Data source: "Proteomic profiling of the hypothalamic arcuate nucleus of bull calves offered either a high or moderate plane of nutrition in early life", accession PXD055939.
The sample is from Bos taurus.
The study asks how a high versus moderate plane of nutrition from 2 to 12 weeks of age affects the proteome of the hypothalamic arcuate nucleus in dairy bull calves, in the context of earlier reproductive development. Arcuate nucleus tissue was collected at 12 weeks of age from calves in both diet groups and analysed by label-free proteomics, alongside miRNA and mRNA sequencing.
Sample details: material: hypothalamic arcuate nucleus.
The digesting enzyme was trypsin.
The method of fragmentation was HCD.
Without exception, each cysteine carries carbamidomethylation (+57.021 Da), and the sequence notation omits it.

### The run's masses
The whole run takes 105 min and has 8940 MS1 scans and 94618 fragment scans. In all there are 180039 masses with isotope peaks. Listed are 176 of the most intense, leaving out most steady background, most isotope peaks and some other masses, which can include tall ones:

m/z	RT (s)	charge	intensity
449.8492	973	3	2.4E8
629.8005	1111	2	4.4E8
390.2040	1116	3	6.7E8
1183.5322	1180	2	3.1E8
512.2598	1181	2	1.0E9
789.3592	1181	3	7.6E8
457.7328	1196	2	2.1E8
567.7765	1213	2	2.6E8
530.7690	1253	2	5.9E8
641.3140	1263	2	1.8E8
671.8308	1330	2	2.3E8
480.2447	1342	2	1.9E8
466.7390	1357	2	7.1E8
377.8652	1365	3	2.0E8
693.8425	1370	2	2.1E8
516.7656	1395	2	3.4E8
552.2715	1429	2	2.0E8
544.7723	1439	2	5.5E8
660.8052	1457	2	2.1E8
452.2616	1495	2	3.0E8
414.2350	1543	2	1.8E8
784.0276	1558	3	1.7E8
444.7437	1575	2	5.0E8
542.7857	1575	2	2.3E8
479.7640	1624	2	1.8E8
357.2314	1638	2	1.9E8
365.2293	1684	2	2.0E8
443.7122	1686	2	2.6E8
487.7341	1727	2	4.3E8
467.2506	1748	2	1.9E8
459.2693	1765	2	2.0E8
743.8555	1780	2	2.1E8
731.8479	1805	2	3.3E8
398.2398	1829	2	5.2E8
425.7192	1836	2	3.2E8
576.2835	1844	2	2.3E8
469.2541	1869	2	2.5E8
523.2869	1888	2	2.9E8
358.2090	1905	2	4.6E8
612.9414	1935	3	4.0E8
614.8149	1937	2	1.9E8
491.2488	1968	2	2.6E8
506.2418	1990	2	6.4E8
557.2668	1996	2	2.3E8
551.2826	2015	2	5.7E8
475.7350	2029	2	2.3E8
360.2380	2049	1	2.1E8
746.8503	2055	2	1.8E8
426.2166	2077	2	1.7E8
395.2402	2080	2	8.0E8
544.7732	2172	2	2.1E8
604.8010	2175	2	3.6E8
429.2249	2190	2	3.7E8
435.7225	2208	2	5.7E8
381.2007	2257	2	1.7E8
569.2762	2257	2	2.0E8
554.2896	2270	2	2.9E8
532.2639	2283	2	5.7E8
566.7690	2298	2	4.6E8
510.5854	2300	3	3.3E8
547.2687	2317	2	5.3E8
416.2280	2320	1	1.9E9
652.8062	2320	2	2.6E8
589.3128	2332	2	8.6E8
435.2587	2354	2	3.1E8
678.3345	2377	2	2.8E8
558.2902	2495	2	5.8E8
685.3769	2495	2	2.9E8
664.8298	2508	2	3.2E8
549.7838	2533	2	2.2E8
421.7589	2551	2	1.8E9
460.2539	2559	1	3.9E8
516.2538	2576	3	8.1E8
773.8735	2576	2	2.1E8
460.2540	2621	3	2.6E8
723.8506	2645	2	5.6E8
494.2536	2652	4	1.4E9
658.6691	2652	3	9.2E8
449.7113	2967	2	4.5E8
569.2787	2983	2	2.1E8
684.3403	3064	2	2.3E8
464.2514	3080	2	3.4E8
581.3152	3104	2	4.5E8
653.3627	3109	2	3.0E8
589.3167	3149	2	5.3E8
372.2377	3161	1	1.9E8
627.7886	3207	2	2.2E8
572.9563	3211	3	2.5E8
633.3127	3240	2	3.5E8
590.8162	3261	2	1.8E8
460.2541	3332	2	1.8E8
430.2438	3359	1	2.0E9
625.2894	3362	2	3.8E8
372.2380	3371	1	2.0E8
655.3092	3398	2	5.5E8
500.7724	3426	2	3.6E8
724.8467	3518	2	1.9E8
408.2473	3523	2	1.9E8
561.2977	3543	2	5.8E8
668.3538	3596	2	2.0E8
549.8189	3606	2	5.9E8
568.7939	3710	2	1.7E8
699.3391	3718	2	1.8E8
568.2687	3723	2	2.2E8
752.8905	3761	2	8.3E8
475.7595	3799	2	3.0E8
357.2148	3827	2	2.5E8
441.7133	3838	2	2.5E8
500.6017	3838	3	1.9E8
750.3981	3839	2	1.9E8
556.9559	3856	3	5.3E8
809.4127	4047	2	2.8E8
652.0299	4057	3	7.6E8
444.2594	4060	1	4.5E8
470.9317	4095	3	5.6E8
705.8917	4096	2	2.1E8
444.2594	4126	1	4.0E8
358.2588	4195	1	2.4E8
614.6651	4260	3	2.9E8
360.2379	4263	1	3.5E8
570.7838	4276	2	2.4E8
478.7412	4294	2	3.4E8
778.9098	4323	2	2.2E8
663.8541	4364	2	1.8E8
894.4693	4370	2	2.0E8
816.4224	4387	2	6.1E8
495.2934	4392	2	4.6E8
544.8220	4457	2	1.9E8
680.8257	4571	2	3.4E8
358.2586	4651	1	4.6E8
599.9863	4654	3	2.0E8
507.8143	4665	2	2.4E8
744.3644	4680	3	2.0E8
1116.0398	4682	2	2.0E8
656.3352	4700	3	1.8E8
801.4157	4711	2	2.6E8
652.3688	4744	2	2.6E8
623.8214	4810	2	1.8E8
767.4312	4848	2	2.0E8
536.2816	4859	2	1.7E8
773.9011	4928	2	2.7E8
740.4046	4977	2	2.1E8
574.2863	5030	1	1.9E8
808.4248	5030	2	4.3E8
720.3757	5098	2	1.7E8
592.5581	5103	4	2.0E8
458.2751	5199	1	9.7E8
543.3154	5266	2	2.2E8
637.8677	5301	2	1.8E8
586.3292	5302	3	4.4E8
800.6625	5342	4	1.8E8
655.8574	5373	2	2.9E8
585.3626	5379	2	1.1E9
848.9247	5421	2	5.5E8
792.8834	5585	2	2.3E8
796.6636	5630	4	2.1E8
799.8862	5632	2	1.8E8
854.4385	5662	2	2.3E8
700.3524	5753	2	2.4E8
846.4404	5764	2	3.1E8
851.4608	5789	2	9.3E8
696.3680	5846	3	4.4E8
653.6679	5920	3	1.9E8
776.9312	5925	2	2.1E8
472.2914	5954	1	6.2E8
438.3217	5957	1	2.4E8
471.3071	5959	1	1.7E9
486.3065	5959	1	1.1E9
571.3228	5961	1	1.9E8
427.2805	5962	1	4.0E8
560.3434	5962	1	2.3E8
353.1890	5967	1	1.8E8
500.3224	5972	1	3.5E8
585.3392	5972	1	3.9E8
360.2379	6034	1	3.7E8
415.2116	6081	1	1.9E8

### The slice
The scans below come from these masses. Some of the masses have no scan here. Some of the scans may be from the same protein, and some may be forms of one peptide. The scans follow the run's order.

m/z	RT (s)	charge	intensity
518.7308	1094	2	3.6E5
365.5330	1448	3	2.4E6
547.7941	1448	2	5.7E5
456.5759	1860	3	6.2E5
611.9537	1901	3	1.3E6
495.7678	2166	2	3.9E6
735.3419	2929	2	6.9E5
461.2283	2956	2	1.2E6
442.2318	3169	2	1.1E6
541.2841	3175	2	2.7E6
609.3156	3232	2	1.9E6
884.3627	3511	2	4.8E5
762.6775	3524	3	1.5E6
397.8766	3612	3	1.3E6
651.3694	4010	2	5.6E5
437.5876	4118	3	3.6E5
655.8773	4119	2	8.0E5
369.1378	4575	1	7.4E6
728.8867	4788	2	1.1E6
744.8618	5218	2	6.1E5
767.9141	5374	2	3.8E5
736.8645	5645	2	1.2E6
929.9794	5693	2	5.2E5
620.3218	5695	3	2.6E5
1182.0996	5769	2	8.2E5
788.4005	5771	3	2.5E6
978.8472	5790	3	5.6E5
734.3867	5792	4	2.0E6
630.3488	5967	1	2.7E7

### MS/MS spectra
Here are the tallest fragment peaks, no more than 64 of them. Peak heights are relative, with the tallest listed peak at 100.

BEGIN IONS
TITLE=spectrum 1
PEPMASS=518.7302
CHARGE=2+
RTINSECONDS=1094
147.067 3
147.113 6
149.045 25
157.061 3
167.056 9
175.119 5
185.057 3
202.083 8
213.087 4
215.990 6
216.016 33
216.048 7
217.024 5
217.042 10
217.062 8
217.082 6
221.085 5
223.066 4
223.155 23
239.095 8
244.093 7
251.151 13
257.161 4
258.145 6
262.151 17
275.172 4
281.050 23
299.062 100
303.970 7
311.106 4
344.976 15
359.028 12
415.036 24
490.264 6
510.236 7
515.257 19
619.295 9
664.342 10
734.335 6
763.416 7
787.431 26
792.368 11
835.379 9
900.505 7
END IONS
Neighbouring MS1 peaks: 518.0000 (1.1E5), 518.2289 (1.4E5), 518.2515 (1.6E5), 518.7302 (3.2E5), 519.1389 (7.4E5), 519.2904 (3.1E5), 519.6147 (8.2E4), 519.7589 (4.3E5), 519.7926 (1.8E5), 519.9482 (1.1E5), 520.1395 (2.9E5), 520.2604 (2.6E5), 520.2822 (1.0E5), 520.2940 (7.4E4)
Proposed sequence: SNTDELDSR
Conf.: strong
Other contenders: none in contention
From: Oxidation resistance protein 1 (OXR1, A5PKL1)
Matched peaks: y1 175.12; b2-NH3 185.06; b2 202.08; y2 262.15; y4 490.26; y6 734.34; y7 835.38

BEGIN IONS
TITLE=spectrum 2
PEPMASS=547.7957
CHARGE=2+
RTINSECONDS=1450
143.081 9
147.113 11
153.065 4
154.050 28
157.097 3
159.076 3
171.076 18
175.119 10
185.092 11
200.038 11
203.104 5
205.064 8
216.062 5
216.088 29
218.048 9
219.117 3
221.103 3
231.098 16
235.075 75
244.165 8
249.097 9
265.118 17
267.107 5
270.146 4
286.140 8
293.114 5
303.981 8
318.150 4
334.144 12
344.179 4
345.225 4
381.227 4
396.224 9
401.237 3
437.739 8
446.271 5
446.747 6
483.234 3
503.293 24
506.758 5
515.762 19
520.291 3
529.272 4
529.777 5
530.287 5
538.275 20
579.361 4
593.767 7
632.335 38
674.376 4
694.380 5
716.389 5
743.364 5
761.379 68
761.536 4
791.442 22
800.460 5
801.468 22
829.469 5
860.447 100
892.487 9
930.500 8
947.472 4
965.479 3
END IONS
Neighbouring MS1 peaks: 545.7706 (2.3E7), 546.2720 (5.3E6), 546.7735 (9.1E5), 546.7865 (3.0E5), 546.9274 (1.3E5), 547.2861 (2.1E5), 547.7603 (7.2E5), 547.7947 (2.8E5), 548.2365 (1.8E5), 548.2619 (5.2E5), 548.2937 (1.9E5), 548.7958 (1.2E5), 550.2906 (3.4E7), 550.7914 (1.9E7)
Proposed sequence: TTTPDVVHPK
Conf.: strong
Other contenders: none in contention
From: Oxidation resistance protein 1 (OXR1, A5PKL1)
Matched peaks: y1 147.11; b2-H2O 185.09; b2 203.10; y2 244.17; b3-H2O 286.14; y3 381.23; y7++ 396.22; y8-H2O++ 437.74; y8++ 446.75; y5 579.36; y6 694.38; y7 791.44; y8 892.49

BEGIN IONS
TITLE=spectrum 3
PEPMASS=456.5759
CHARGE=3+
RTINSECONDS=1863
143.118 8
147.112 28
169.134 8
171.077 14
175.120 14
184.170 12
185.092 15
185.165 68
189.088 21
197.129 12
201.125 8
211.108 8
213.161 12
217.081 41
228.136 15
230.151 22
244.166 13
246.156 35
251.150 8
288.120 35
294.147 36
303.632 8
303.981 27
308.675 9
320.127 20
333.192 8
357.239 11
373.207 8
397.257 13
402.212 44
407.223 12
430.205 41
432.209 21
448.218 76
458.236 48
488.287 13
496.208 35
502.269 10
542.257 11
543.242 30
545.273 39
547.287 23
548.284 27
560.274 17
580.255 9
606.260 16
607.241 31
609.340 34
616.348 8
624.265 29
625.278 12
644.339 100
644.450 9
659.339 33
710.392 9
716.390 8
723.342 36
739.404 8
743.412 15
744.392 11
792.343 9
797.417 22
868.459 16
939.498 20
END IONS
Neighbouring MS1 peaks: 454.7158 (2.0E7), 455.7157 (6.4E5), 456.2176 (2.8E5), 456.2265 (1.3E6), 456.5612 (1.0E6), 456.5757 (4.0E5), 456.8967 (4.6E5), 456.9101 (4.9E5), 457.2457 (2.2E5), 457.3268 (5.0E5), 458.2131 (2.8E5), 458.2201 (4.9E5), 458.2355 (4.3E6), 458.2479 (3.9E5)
Proposed sequence: VISEAASTPDHLK
Conf.: strong
Other contenders: none in contention
From: Oxidation resistance protein 1 (OXR1, A5PKL1)
Matched peaks: y1 147.11; a2 185.17; b2 213.16; y3 397.26; y5 609.34; y6 710.39; y7 797.42; y8 868.46; y9 939.50

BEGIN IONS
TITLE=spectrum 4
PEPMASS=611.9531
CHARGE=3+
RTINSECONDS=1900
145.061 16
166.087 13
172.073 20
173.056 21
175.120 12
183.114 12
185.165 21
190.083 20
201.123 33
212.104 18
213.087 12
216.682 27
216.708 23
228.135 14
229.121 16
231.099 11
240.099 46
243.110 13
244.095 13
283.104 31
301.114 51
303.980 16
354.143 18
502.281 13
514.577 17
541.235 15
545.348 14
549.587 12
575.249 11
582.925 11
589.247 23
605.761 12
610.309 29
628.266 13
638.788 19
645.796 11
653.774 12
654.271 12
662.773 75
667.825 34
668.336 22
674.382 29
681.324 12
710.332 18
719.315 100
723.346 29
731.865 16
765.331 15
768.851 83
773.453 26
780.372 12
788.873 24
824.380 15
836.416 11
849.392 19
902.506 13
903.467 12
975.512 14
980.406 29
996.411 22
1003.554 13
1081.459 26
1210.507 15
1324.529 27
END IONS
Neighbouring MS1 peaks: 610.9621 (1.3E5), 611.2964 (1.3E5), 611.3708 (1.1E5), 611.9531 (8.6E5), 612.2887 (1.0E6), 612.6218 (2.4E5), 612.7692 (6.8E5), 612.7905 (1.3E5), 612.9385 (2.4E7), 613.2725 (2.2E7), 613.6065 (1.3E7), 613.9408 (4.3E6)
Proposed sequence: EQNQDSETEVEELRK
Conf.: very strong
Other contenders: none in contention
From: Oxidation resistance protein 1 (OXR1, A5PKL1)
Matched peaks: b2-H2O 240.10; b3-H2O 354.14; y8++ 502.28; y4 545.35; y10++ 610.31; y11++ 667.83; y5 674.38; y12-NH3++ 723.35; y12++ 731.87; y6 773.45; y13-NH3++ 780.37; y13++ 788.87; y7 902.51; y8 1003.55
Probably co-isolated: DGQVINETSQHHDDLE (3+), giving b2 173.06; b3 301.11; y5 628.27; y9 1081.46; y10 1210.51

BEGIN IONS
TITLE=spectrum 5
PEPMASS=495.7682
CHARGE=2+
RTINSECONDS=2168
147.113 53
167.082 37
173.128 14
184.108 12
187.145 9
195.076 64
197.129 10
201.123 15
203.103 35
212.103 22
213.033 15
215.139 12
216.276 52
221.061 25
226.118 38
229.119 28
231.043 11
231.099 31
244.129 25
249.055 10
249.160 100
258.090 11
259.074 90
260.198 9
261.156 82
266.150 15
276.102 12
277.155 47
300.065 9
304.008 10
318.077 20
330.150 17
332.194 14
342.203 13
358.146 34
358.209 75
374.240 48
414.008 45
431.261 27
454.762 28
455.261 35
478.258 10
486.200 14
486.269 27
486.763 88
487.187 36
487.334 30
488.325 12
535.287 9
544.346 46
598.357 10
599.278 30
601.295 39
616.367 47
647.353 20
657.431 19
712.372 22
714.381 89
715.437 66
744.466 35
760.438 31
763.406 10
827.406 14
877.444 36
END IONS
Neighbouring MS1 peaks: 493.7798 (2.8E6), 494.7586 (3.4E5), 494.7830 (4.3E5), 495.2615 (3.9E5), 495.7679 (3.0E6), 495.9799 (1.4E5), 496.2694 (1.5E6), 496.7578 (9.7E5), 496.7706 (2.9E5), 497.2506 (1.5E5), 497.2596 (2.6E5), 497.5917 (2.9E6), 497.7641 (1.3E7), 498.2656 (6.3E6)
Proposed sequence: IYLDGAPNK
Conf.: strong
Other contenders: none in contention
From: Ubiquitin carboxyl-terminal hydrolase 47 (USP47, A0A3Q1NK97)
Matched peaks: y1 147.11; int. GAP 226.12; y2-NH3 244.13; a2 249.16; y2 261.16; b2 277.16; y3 358.21; y5 486.27; parent-H2O++ 486.76; y6 601.30; b7-H2O 712.37; y7 714.38; y8 877.44

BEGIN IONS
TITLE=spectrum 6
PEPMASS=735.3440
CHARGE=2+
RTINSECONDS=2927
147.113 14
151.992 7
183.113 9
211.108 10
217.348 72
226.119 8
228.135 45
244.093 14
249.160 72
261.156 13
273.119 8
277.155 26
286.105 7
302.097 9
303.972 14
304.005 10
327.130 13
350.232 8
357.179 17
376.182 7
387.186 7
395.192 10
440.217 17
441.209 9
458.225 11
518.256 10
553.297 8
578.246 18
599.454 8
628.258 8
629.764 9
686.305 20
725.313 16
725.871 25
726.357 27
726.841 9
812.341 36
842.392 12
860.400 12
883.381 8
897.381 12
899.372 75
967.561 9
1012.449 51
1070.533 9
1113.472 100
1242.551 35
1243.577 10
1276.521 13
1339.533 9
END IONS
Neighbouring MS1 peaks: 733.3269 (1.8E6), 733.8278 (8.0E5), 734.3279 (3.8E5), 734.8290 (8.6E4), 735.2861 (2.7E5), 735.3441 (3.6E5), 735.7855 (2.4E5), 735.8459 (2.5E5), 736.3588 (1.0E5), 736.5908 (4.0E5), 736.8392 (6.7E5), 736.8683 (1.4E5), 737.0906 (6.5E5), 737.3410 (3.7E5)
Proposed sequence: LNETLSSFSDDNK
Conf.: very strong
Other contenders: none in contention
From: Ubiquitin carboxyl-terminal hydrolase 47 (USP47, A0A3Q1NK97)
Matched peaks: y1 147.11; b2-NH3 211.11; b2 228.14; y2 261.16; b3 357.18; y3 376.18; b4-H2O 440.22; b4 458.23; b5-H2O 553.30; y5 578.25; y6 725.31; parent-NH3++ 726.84; y7 812.34; y8 899.37; y9 1012.45; y11 1242.55

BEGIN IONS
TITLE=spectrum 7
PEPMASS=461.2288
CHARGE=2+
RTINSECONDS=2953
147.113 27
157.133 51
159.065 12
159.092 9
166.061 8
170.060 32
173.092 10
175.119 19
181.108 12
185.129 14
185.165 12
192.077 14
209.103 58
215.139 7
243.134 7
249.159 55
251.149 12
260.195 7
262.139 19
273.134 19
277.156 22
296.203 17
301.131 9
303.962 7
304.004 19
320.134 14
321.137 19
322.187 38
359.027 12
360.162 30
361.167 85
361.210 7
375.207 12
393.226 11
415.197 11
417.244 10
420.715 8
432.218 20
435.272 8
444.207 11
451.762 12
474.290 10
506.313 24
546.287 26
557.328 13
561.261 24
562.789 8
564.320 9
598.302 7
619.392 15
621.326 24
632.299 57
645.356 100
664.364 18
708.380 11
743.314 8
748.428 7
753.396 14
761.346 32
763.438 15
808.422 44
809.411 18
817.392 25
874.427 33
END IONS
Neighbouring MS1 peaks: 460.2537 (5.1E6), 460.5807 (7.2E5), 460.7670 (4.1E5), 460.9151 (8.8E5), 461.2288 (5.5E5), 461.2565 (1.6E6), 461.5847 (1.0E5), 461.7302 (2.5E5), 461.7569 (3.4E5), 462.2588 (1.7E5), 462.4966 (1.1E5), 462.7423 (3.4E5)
Proposed sequence: NWM[Oxidation]LVDK
Conf.: strong
Other contenders: none in contention
From: Adenosine kinase (ADK, A0AAA9RZ79)
Matched peaks: y1 147.11; immonium W 159.09; y2 262.14; a2 273.13; b2 301.13; y3 361.21; y4 474.29; y5-CH4SO 557.33; y5 621.33

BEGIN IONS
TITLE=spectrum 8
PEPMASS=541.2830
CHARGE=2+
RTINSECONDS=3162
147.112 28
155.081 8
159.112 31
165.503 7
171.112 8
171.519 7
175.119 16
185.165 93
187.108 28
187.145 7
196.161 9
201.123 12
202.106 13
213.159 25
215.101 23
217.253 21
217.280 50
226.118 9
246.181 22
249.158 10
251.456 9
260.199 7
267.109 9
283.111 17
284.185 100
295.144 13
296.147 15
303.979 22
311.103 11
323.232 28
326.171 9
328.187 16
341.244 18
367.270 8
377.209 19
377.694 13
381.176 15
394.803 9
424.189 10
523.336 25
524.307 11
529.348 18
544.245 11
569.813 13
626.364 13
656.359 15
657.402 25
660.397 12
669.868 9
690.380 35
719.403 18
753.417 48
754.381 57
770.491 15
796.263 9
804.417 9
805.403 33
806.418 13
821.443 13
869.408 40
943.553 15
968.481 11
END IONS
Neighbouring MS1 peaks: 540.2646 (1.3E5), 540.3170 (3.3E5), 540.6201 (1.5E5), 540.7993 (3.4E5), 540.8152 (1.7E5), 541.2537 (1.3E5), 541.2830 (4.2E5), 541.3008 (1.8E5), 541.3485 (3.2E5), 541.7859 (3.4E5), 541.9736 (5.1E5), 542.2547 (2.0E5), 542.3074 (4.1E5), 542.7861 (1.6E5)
Proposed sequence: LVDPLYSM[Oxidation]K
Conf.: very strong
Other contenders: none in contention
From: Glucosamine-6-phosphate deaminase 2 (GNPDA2, Q17QL1)
Matched peaks: y1 147.11; a2 185.17; b2 213.16; int. DPL 326.17; b3 328.19; y6++ 377.69; y3 381.18; y4 544.25; y6-CH4SO 690.38; y6 754.38; y7 869.41; y8 968.48

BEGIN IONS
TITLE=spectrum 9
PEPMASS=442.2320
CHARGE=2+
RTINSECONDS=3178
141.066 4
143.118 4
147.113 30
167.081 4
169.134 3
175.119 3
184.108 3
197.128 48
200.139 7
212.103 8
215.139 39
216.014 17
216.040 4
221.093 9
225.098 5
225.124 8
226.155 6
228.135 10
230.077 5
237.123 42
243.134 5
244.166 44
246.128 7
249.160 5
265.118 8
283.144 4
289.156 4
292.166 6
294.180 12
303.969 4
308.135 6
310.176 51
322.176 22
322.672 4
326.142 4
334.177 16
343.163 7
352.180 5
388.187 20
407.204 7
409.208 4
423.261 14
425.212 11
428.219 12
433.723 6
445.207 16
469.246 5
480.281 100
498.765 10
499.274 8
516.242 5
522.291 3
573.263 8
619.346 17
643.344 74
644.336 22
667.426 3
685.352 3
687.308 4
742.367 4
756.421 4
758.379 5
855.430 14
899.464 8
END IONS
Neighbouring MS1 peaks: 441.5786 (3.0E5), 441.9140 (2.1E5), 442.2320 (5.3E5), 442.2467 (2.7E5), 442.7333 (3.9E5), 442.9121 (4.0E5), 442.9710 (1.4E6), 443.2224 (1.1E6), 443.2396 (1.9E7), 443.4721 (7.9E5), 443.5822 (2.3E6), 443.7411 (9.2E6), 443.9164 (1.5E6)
Proposed sequence: TYFLDPK
Conf.: moderate
Other contenders: none in contention
From: Acyl-coenzyme A thioesterase THEM4 (THEM4, A1A4L1), if the peptide is right
Matched peaks: y1 147.11; y2-H2O 226.16; a2 237.12; y2 244.17; b2 265.12; y5++ 310.18; parent-NH3++ 433.72; y5 619.35

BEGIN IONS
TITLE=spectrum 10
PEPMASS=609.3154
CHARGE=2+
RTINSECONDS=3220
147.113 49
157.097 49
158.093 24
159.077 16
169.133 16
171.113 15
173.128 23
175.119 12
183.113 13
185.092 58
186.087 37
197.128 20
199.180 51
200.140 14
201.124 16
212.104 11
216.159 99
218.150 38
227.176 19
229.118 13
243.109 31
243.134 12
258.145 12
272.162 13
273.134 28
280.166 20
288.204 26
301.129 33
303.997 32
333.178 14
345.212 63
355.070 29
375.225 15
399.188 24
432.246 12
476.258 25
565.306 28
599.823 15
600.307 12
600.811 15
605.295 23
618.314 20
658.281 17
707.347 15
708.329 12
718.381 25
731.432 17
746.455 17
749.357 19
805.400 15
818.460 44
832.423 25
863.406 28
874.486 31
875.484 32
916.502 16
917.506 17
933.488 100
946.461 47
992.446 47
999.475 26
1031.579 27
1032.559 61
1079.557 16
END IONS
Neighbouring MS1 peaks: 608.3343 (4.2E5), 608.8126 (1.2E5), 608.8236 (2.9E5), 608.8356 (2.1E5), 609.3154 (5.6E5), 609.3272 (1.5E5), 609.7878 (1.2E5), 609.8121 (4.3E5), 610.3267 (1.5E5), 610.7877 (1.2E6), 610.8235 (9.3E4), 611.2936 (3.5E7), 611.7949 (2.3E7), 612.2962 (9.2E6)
Proposed sequence: TGLNNLEMPTK
Conf.: very strong
Other contenders: none in contention
From: Oxidation resistance protein 1 (OXR1, A5PKL1)
Matched peaks: y1 147.11; b2 159.08; b3 272.16; y3 345.21; y4 476.26; parent-H2O++ 600.31; parent-NH3++ 600.81; y5 605.30; y6 718.38; y7 832.42; y8 946.46

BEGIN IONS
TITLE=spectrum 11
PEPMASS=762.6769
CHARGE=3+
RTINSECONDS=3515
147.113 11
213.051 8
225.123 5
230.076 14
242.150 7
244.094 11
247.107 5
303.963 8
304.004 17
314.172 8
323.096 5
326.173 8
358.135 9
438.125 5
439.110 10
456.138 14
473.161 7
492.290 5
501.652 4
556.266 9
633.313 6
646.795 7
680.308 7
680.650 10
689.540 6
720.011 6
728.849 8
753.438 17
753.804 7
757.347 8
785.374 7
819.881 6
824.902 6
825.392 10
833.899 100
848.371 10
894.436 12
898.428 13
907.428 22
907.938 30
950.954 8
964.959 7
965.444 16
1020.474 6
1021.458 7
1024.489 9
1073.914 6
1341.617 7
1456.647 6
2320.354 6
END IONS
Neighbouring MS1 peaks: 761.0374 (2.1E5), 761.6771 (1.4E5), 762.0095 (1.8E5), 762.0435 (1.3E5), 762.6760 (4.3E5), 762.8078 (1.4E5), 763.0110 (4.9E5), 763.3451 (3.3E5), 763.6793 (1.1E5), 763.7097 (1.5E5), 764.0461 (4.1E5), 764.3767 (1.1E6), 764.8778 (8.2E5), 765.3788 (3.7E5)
Proposed sequence: DNQDFPLDENSLHQEEVEK
Conf.: very strong
Other contenders: none in contention
From: Oxidation resistance protein 1 (OXR1, A5PKL1)
Matched peaks: y1 147.11; b2-NH3 213.05; b2 230.08; int. QD 244.09; int. PLD 326.17; b3 358.14; b4-NH3 456.14; b4 473.16; y5 633.31; y13++ 785.37; y14-H2O++ 824.90; y14-NH3++ 825.39; y14++ 833.90; y7 898.43; y15++ 907.43; y16++ 964.96; y17-NH3++ 1020.47; y11 1341.62; y12 1456.65

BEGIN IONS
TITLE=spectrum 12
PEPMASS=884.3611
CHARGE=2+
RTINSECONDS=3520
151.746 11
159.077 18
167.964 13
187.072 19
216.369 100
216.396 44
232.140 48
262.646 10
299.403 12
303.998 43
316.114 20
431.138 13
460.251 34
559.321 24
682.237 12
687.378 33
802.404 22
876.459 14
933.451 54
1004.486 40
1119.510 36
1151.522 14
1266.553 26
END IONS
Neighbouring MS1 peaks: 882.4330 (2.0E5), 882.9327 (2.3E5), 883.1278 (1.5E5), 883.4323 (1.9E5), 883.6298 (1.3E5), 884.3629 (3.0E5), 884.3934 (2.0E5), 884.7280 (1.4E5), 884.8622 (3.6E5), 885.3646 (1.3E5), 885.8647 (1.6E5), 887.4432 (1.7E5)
Proposed sequence: DAEDAM[Oxidation]DAMDGAVLDGR
Conf.: very strong
Other contenders: none in contention
From: Serine/arginine-rich splicing factor 2 (SRSF2, Q3MHR5)
Matched peaks: a2 159.08; b2 187.07; y2 232.14; b3 316.11; b4 431.14; y4 460.25; y5 559.32; y7 687.38; y8 802.40; y9 933.45; y10 1004.49; y11 1119.51; y12 1266.55

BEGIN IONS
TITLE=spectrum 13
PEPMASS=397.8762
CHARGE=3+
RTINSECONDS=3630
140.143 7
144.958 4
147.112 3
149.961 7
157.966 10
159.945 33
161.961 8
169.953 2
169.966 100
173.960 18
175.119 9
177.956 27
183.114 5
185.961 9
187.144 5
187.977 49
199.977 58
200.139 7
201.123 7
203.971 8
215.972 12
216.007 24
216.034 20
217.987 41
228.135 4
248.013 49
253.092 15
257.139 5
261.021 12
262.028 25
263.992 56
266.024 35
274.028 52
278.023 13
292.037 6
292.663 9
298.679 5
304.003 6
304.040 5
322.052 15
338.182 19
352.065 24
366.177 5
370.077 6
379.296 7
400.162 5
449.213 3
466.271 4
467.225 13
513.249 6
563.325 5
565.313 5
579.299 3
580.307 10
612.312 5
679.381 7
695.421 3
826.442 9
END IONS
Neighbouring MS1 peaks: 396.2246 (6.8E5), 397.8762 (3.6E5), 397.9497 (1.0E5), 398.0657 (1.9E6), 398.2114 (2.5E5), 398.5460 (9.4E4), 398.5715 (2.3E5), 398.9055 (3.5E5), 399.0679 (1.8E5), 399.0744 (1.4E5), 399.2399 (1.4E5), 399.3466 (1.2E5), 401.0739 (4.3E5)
Proposed sequence: IDHFVLEYR
Conf.: strong
Other contenders: none in contention
From: Fibronectin type III and SPRY domain-containing protein 1 (FSD1, Q05B84)
Matched peaks: y1 175.12; a2 201.12; y2 338.18; b3 366.18; y3-H2O 449.21; y3 467.23; b4 513.25; y4 580.31; b5 612.31; y5 679.38; y6 826.44

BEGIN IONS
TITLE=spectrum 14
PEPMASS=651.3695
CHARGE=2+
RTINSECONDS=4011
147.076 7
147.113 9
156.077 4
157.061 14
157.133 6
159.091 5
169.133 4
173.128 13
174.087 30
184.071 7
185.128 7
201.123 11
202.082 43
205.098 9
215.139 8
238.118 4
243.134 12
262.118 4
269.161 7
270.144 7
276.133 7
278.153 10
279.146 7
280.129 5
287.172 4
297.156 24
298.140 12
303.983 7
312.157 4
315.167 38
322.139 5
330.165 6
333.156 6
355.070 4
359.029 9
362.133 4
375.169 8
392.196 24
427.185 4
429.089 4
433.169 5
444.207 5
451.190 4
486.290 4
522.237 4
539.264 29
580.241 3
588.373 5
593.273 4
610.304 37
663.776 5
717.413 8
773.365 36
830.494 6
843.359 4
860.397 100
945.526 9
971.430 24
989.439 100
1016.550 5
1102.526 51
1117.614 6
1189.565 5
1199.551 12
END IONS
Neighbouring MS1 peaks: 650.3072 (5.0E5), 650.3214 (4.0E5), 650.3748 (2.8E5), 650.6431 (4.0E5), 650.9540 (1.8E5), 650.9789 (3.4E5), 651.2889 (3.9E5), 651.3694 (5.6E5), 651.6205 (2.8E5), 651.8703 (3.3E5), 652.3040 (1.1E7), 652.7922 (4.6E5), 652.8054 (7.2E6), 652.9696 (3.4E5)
Proposed sequence: IATADIEGSALLK
Conf.: strong
Other contenders: none in contention
From: Oxidation resistance protein 1 (OXR1, A5PKL1)
Matched peaks: y1 147.11; a2 157.13; b2 185.13; y6 588.37; y7 717.41; y8 830.49; y9 945.53; y10 1016.55; y11 1117.61
Probably co-isolated: NSLESYAFNMK (2+), giving b2 202.08; y2 278.15; b3 315.17; y3 392.20; b4 444.21; y4 539.26; y5 610.30; y6 773.37; y7 860.40; y8 989.44; y9 1102.53

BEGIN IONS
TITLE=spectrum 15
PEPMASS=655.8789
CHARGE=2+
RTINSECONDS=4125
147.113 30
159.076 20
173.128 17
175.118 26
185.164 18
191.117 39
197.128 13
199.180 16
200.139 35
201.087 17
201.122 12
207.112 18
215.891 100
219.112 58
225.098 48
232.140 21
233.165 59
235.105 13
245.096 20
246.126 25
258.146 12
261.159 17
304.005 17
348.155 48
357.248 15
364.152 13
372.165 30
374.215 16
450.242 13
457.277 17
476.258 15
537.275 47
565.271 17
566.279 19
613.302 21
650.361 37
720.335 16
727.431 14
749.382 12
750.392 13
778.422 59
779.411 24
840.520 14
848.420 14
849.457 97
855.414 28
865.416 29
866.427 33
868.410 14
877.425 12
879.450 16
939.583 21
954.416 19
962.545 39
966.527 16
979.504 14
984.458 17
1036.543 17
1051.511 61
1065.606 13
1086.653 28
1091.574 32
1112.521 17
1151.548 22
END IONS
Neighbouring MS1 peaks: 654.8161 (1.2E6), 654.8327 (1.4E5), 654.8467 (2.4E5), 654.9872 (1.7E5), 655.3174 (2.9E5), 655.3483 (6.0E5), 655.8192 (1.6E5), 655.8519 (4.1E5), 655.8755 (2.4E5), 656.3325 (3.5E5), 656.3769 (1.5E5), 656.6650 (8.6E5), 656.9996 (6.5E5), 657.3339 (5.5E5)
Proposed sequence: SHFVLIAGEPLK
Conf.: strong
Other contenders: none in contention
From: Pirin (PIR, A6QQH1)
Matched peaks: y1 147.11; b2 225.10; y3 357.25; b3 372.17; y7 727.43; y8 840.52; y9 939.58; y10 1086.65

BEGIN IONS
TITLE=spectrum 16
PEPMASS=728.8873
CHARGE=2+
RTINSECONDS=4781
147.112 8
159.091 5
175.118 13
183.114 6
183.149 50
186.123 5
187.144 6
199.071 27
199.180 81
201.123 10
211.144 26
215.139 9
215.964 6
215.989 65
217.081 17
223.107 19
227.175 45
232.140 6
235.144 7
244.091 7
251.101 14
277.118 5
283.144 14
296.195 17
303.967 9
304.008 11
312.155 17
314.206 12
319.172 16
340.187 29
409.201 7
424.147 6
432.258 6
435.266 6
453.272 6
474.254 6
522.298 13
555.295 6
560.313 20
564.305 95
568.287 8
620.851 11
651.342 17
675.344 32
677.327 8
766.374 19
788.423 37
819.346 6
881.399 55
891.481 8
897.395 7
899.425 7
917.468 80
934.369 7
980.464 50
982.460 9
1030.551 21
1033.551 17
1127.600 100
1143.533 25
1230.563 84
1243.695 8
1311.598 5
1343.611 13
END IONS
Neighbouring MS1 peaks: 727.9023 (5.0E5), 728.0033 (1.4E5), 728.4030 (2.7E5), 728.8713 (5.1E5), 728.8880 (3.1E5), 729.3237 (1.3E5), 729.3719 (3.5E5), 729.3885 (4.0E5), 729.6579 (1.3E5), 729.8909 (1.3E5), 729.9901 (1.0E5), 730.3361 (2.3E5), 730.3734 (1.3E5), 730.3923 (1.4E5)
Proposed sequence: ESLPIEIDQLSGR
Conf.: very strong
Other contenders: none in contention
From: Oxidation resistance protein 1 (OXR1, A5PKL1)
Matched peaks: y1 175.12; b2-H2O 199.07; b2 217.08; y2 232.14; b3-H2O 312.16; y3 319.17; int. PIE 340.19; y4 432.26; int. LPIE 453.27; y10-H2O++ 555.30; y5 560.31; y10++ 564.31; y11++ 620.85; y6 675.34; y7 788.42; y8 917.47; y9 1030.55; y10 1127.60
Probably co-isolated: LLSYVDDESFIR (2+), giving b2 227.18; b3 314.21; y5 651.34; y6 766.37; y7 881.40; y8 980.46; y9 1143.53; y10 1230.56

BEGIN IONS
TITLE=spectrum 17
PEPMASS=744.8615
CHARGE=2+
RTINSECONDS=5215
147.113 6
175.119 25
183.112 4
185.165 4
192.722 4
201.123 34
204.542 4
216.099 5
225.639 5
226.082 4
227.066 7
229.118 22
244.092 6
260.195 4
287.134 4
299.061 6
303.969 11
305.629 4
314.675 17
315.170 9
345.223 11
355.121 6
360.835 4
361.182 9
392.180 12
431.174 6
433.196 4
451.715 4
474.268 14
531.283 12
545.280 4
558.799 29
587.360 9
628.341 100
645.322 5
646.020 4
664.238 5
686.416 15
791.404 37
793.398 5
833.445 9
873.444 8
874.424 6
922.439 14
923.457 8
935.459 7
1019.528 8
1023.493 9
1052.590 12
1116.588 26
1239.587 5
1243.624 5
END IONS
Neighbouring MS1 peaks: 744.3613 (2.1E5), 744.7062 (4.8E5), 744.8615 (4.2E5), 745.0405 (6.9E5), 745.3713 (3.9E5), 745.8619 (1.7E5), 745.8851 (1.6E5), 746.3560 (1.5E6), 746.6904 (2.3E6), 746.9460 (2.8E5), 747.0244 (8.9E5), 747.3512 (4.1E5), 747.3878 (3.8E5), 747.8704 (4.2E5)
Proposed sequence: EDQPWM[Oxidation]VIEGIR
Conf.: very strong
Other contenders: none in contention
From: Fibronectin type III and SPRY domain-containing protein 1 (FSD1, Q05B84)
Matched peaks: y1 175.12; b2-H2O 227.07; y3 345.22; b3-H2O 355.12; int. PWM[Oxidation] 431.17; y4 474.27; y9++ 558.80; y5 587.36; y6 686.42; y7 833.45; y8 1019.53; y9-CH4SO 1052.59; y9 1116.59
Probably co-isolated: DLYANTVLSGGTTM[Oxidation]YPGIADR (3+), giving b2 229.12; y3 361.18; b3 392.18; y6 628.34; y7 791.40

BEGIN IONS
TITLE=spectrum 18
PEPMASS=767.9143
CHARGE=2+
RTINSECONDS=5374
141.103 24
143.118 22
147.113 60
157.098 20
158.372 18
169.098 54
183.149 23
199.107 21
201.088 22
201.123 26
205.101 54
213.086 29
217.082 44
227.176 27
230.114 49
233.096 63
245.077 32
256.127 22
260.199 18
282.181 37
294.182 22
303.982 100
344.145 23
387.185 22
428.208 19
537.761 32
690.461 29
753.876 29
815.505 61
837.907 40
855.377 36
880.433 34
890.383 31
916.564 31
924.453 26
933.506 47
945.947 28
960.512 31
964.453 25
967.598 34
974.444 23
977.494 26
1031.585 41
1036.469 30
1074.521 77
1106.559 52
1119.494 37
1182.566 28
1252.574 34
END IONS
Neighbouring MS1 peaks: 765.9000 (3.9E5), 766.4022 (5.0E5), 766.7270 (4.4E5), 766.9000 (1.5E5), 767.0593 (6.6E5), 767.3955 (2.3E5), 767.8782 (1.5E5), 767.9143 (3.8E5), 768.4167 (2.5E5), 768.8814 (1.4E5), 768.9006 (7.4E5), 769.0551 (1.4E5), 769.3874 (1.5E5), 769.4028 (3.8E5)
Proposed sequence: TMTGLDTPVLM[Oxidation]VIK
Conf.: strong
Other contenders: none in contention
From: Oxidation resistance protein 1 (OXR1, A5PKL1)
Matched peaks: y1 147.11; a2 205.10; b2 233.10; y2 260.20; y7 815.51; y8 916.56; y9 1031.59

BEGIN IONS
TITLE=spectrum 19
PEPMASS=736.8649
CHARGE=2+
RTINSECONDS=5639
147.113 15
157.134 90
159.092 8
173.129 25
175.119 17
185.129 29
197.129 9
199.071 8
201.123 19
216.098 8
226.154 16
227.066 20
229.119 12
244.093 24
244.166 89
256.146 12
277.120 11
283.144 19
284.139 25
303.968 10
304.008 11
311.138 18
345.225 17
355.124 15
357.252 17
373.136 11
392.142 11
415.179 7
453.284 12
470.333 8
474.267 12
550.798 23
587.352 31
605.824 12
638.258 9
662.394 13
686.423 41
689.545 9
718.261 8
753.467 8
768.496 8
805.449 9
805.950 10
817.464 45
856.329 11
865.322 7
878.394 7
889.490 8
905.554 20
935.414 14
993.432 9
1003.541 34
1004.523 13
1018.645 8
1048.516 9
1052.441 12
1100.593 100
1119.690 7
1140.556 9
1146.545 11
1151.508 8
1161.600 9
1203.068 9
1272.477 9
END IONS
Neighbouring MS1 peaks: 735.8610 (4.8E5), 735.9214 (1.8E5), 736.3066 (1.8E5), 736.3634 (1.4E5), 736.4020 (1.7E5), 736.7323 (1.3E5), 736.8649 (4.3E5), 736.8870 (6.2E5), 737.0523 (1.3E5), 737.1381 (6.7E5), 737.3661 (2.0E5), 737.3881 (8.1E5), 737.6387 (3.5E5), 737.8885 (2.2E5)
Against scan 17, the neutral mass is about 15.99 Da lighter. Recurring here: that scan's y1, y3, y4, y5 and y6. Moved by the same mass, divided by the ion's charge: scan 17's y7 to 817.46, y8 to 1003.54, y9 to 1100.59, y9++ to 550.80.
Proposed sequence: EDQPWMVIEGIR
Conf.: very strong
Other contenders: none in contention
From: Fibronectin type III and SPRY domain-containing protein 1 (FSD1, Q05B84)
Matched peaks: immonium W 159.09; y1 175.12; b2-H2O 227.07; y3 345.23; b3-H2O 355.12; b3 373.14; int. PWM 415.18; y4 474.27; y9++ 550.80; y5 587.35; y10-H2O++ 605.82; b5-H2O 638.26; y6 686.42; y7 817.46; y8 1003.54; y9 1100.59

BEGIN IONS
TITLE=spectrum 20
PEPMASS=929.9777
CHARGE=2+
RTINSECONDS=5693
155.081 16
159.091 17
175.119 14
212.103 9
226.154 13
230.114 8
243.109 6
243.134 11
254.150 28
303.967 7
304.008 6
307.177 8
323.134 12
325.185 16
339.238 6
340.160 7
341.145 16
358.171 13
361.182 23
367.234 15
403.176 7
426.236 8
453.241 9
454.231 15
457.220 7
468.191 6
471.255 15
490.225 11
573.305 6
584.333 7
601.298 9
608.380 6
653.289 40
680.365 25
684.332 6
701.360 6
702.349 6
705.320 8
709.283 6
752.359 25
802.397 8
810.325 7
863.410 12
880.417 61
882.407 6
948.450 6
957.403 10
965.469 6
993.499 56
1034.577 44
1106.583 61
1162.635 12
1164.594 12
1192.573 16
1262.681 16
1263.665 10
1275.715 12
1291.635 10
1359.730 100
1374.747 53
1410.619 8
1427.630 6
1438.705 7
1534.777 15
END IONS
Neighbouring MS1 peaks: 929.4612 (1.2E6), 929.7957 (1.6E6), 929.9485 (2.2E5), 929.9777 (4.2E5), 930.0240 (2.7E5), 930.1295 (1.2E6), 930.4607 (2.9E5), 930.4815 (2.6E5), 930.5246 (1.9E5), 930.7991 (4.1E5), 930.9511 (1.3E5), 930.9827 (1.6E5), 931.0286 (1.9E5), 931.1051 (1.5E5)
Proposed sequence: NPLCPLGQTVQSELFR
Conf.: strong
Other contenders: none in contention
From: Trafficking protein particle complex subunit 1 (TRAPPC1, Q17QI1)
Matched peaks: y1 175.12; b2 212.10; b3-H2O 307.18; b3 325.19; b4-NH3 468.19; b8-NH3 863.41; b8 880.42; y10 1164.59; y12 1374.75; y13 1534.78

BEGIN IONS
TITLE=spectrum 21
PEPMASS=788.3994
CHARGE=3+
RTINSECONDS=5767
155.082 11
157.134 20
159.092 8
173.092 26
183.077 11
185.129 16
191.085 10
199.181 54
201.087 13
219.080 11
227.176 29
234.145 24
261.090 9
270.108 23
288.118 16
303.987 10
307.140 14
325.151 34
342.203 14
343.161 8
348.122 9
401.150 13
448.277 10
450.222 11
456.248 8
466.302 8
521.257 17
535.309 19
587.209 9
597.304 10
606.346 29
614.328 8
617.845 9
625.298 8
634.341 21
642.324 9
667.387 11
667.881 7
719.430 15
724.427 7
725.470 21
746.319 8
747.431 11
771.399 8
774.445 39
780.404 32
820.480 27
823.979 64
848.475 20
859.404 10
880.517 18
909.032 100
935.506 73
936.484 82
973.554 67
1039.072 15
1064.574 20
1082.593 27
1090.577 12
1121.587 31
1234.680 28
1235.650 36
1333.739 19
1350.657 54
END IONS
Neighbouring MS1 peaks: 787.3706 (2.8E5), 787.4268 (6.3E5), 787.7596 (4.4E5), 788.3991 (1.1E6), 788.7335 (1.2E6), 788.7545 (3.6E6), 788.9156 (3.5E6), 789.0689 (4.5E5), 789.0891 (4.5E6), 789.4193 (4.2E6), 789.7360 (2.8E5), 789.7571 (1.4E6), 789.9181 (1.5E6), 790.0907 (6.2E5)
Proposed sequence: ALESSEELLETANQTLLATDSK
Conf.: strong
Other contenders: none in contention
From: Fibronectin type III and SPRY domain-containing protein 1 (FSD1, Q05B84)
Matched peaks: a2 157.13; b2 185.13; y2 234.15; y4 450.22; y5 521.26; y6 634.34; b7 746.32; y7 747.43; y8 848.48; b8 859.40; y10 1090.58
Probably co-isolated: IPELLASGMVDSLTK (2+), giving y4 448.28; b7 724.43; y11 1121.59; y12 1234.68

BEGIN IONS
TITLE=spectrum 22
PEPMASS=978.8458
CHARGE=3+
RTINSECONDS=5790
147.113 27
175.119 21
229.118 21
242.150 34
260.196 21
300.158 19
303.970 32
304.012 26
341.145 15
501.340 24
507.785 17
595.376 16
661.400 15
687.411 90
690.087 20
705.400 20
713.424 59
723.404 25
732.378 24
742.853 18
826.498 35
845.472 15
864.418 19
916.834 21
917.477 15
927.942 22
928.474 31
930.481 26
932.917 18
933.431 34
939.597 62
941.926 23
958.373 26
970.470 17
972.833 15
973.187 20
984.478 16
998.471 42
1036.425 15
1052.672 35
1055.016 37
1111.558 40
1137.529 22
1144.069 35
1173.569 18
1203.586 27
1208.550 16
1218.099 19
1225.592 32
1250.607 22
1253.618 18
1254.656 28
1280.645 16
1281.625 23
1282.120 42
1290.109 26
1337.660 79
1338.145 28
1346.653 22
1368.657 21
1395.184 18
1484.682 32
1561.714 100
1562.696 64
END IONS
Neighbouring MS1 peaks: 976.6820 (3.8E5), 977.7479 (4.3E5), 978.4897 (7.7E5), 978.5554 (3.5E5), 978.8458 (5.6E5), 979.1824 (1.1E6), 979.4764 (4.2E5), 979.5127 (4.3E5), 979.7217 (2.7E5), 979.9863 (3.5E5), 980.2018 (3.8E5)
Proposed sequence: ADLESESFRPNLSDPSHLLLPDQIIK
Conf.: strong
Other contenders: none in contention
From: Oxidation resistance protein 1 (OXR1, A5PKL1)
Matched peaks: y1 147.11; int. DL 229.12; int. QI 242.15; y2 260.20; b3 300.16; int. PDQ 341.15; y4 501.34; y10++ 595.38; int. PSHLLL 661.40; y12++ 687.41; y6 713.42; y7 826.50; b17-H2O++ 932.92; b17-NH3++ 933.43; y8 939.60; b17++ 941.93; parent-H2O+++ 972.83; b18++ 998.47; y9 1052.67; b19++ 1055.02; b20++ 1111.56; b23++ 1281.63; b23++ iso1 1282.12; b14 1561.71

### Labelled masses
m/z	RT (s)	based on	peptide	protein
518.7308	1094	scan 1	SNTDELDSR	OXR1
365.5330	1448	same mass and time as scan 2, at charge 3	TTTPDVVHPK	OXR1
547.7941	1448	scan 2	TTTPDVVHPK	OXR1
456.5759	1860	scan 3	VISEAASTPDHLK	OXR1
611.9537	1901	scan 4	EQNQDSETEVEELRK	OXR1
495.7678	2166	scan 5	IYLDGAPNK	USP47
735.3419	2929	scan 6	LNETLSSFSDDNK	USP47
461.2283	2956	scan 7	NWM[Oxidation]LVDK	ADK
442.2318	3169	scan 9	TYFLDPK (uncertain)	THEM4, if the peptide is right
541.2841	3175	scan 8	LVDPLYSM[Oxidation]K	GNPDA2
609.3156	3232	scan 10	TGLNNLEMPTK	OXR1
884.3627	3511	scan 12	DAEDAM[Oxidation]DAMDGAVLDGR	SRSF2
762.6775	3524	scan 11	DNQDFPLDENSLHQEEVEK	OXR1
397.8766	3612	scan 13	IDHFVLEYR	FSD1
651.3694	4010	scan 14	IATADIEGSALLK	OXR1
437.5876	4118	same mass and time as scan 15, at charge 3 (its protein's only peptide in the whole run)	SHFVLIAGEPLK	PIR (rests on one peptide)
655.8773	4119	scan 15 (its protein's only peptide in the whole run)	SHFVLIAGEPLK	PIR (rests on one peptide)
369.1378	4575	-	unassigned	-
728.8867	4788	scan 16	ESLPIEIDQLSGR	OXR1
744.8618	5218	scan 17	EDQPWM[Oxidation]VIEGIR	FSD1
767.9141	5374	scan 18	TMTGLDTPVLM[Oxidation]VIK	OXR1
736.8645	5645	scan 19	EDQPWMVIEGIR	FSD1
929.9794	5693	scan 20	NPLCPLGQTVQSELFR	TRAPPC1
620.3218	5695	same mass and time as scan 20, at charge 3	NPLCPLGQTVQSELFR	TRAPPC1
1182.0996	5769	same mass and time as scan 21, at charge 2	ALESSEELLETANQTLLATDSK	FSD1
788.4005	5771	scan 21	ALESSEELLETANQTLLATDSK	FSD1
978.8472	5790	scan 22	ADLESESFRPNLSDPSHLLLPDQIIK	OXR1
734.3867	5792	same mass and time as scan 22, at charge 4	ADLESESFRPNLSDPSHLLLPDQIIK	OXR1
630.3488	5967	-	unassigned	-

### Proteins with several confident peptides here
- Scans 1, 2, 3, 4, 10, 11, 14, 16, 18 and 22: 10 peptides of Oxidation resistance protein 1 (OXR1, A5PKL1). These scans cover residues 174-183, 284-296, 307-315, 384-396, 413-423, 448-466, 491-505, 534-546, 695-720 and 753-766 of its 872 residues.
- Scans 5 and 6: 2 peptides of Ubiquitin carboxyl-terminal hydrolase 47 (USP47, A0A3Q1NK97). These scans cover residues 1097-1109 and 1362-1370 of its 1375 residues.
- Scans 13, 17, 19 and 21: 3 peptides of Fibronectin type III and SPRY domain-containing protein 1 (FSD1, Q05B84). These scans cover residues 90-111, 195-203 and 215-226 of its 496 residues.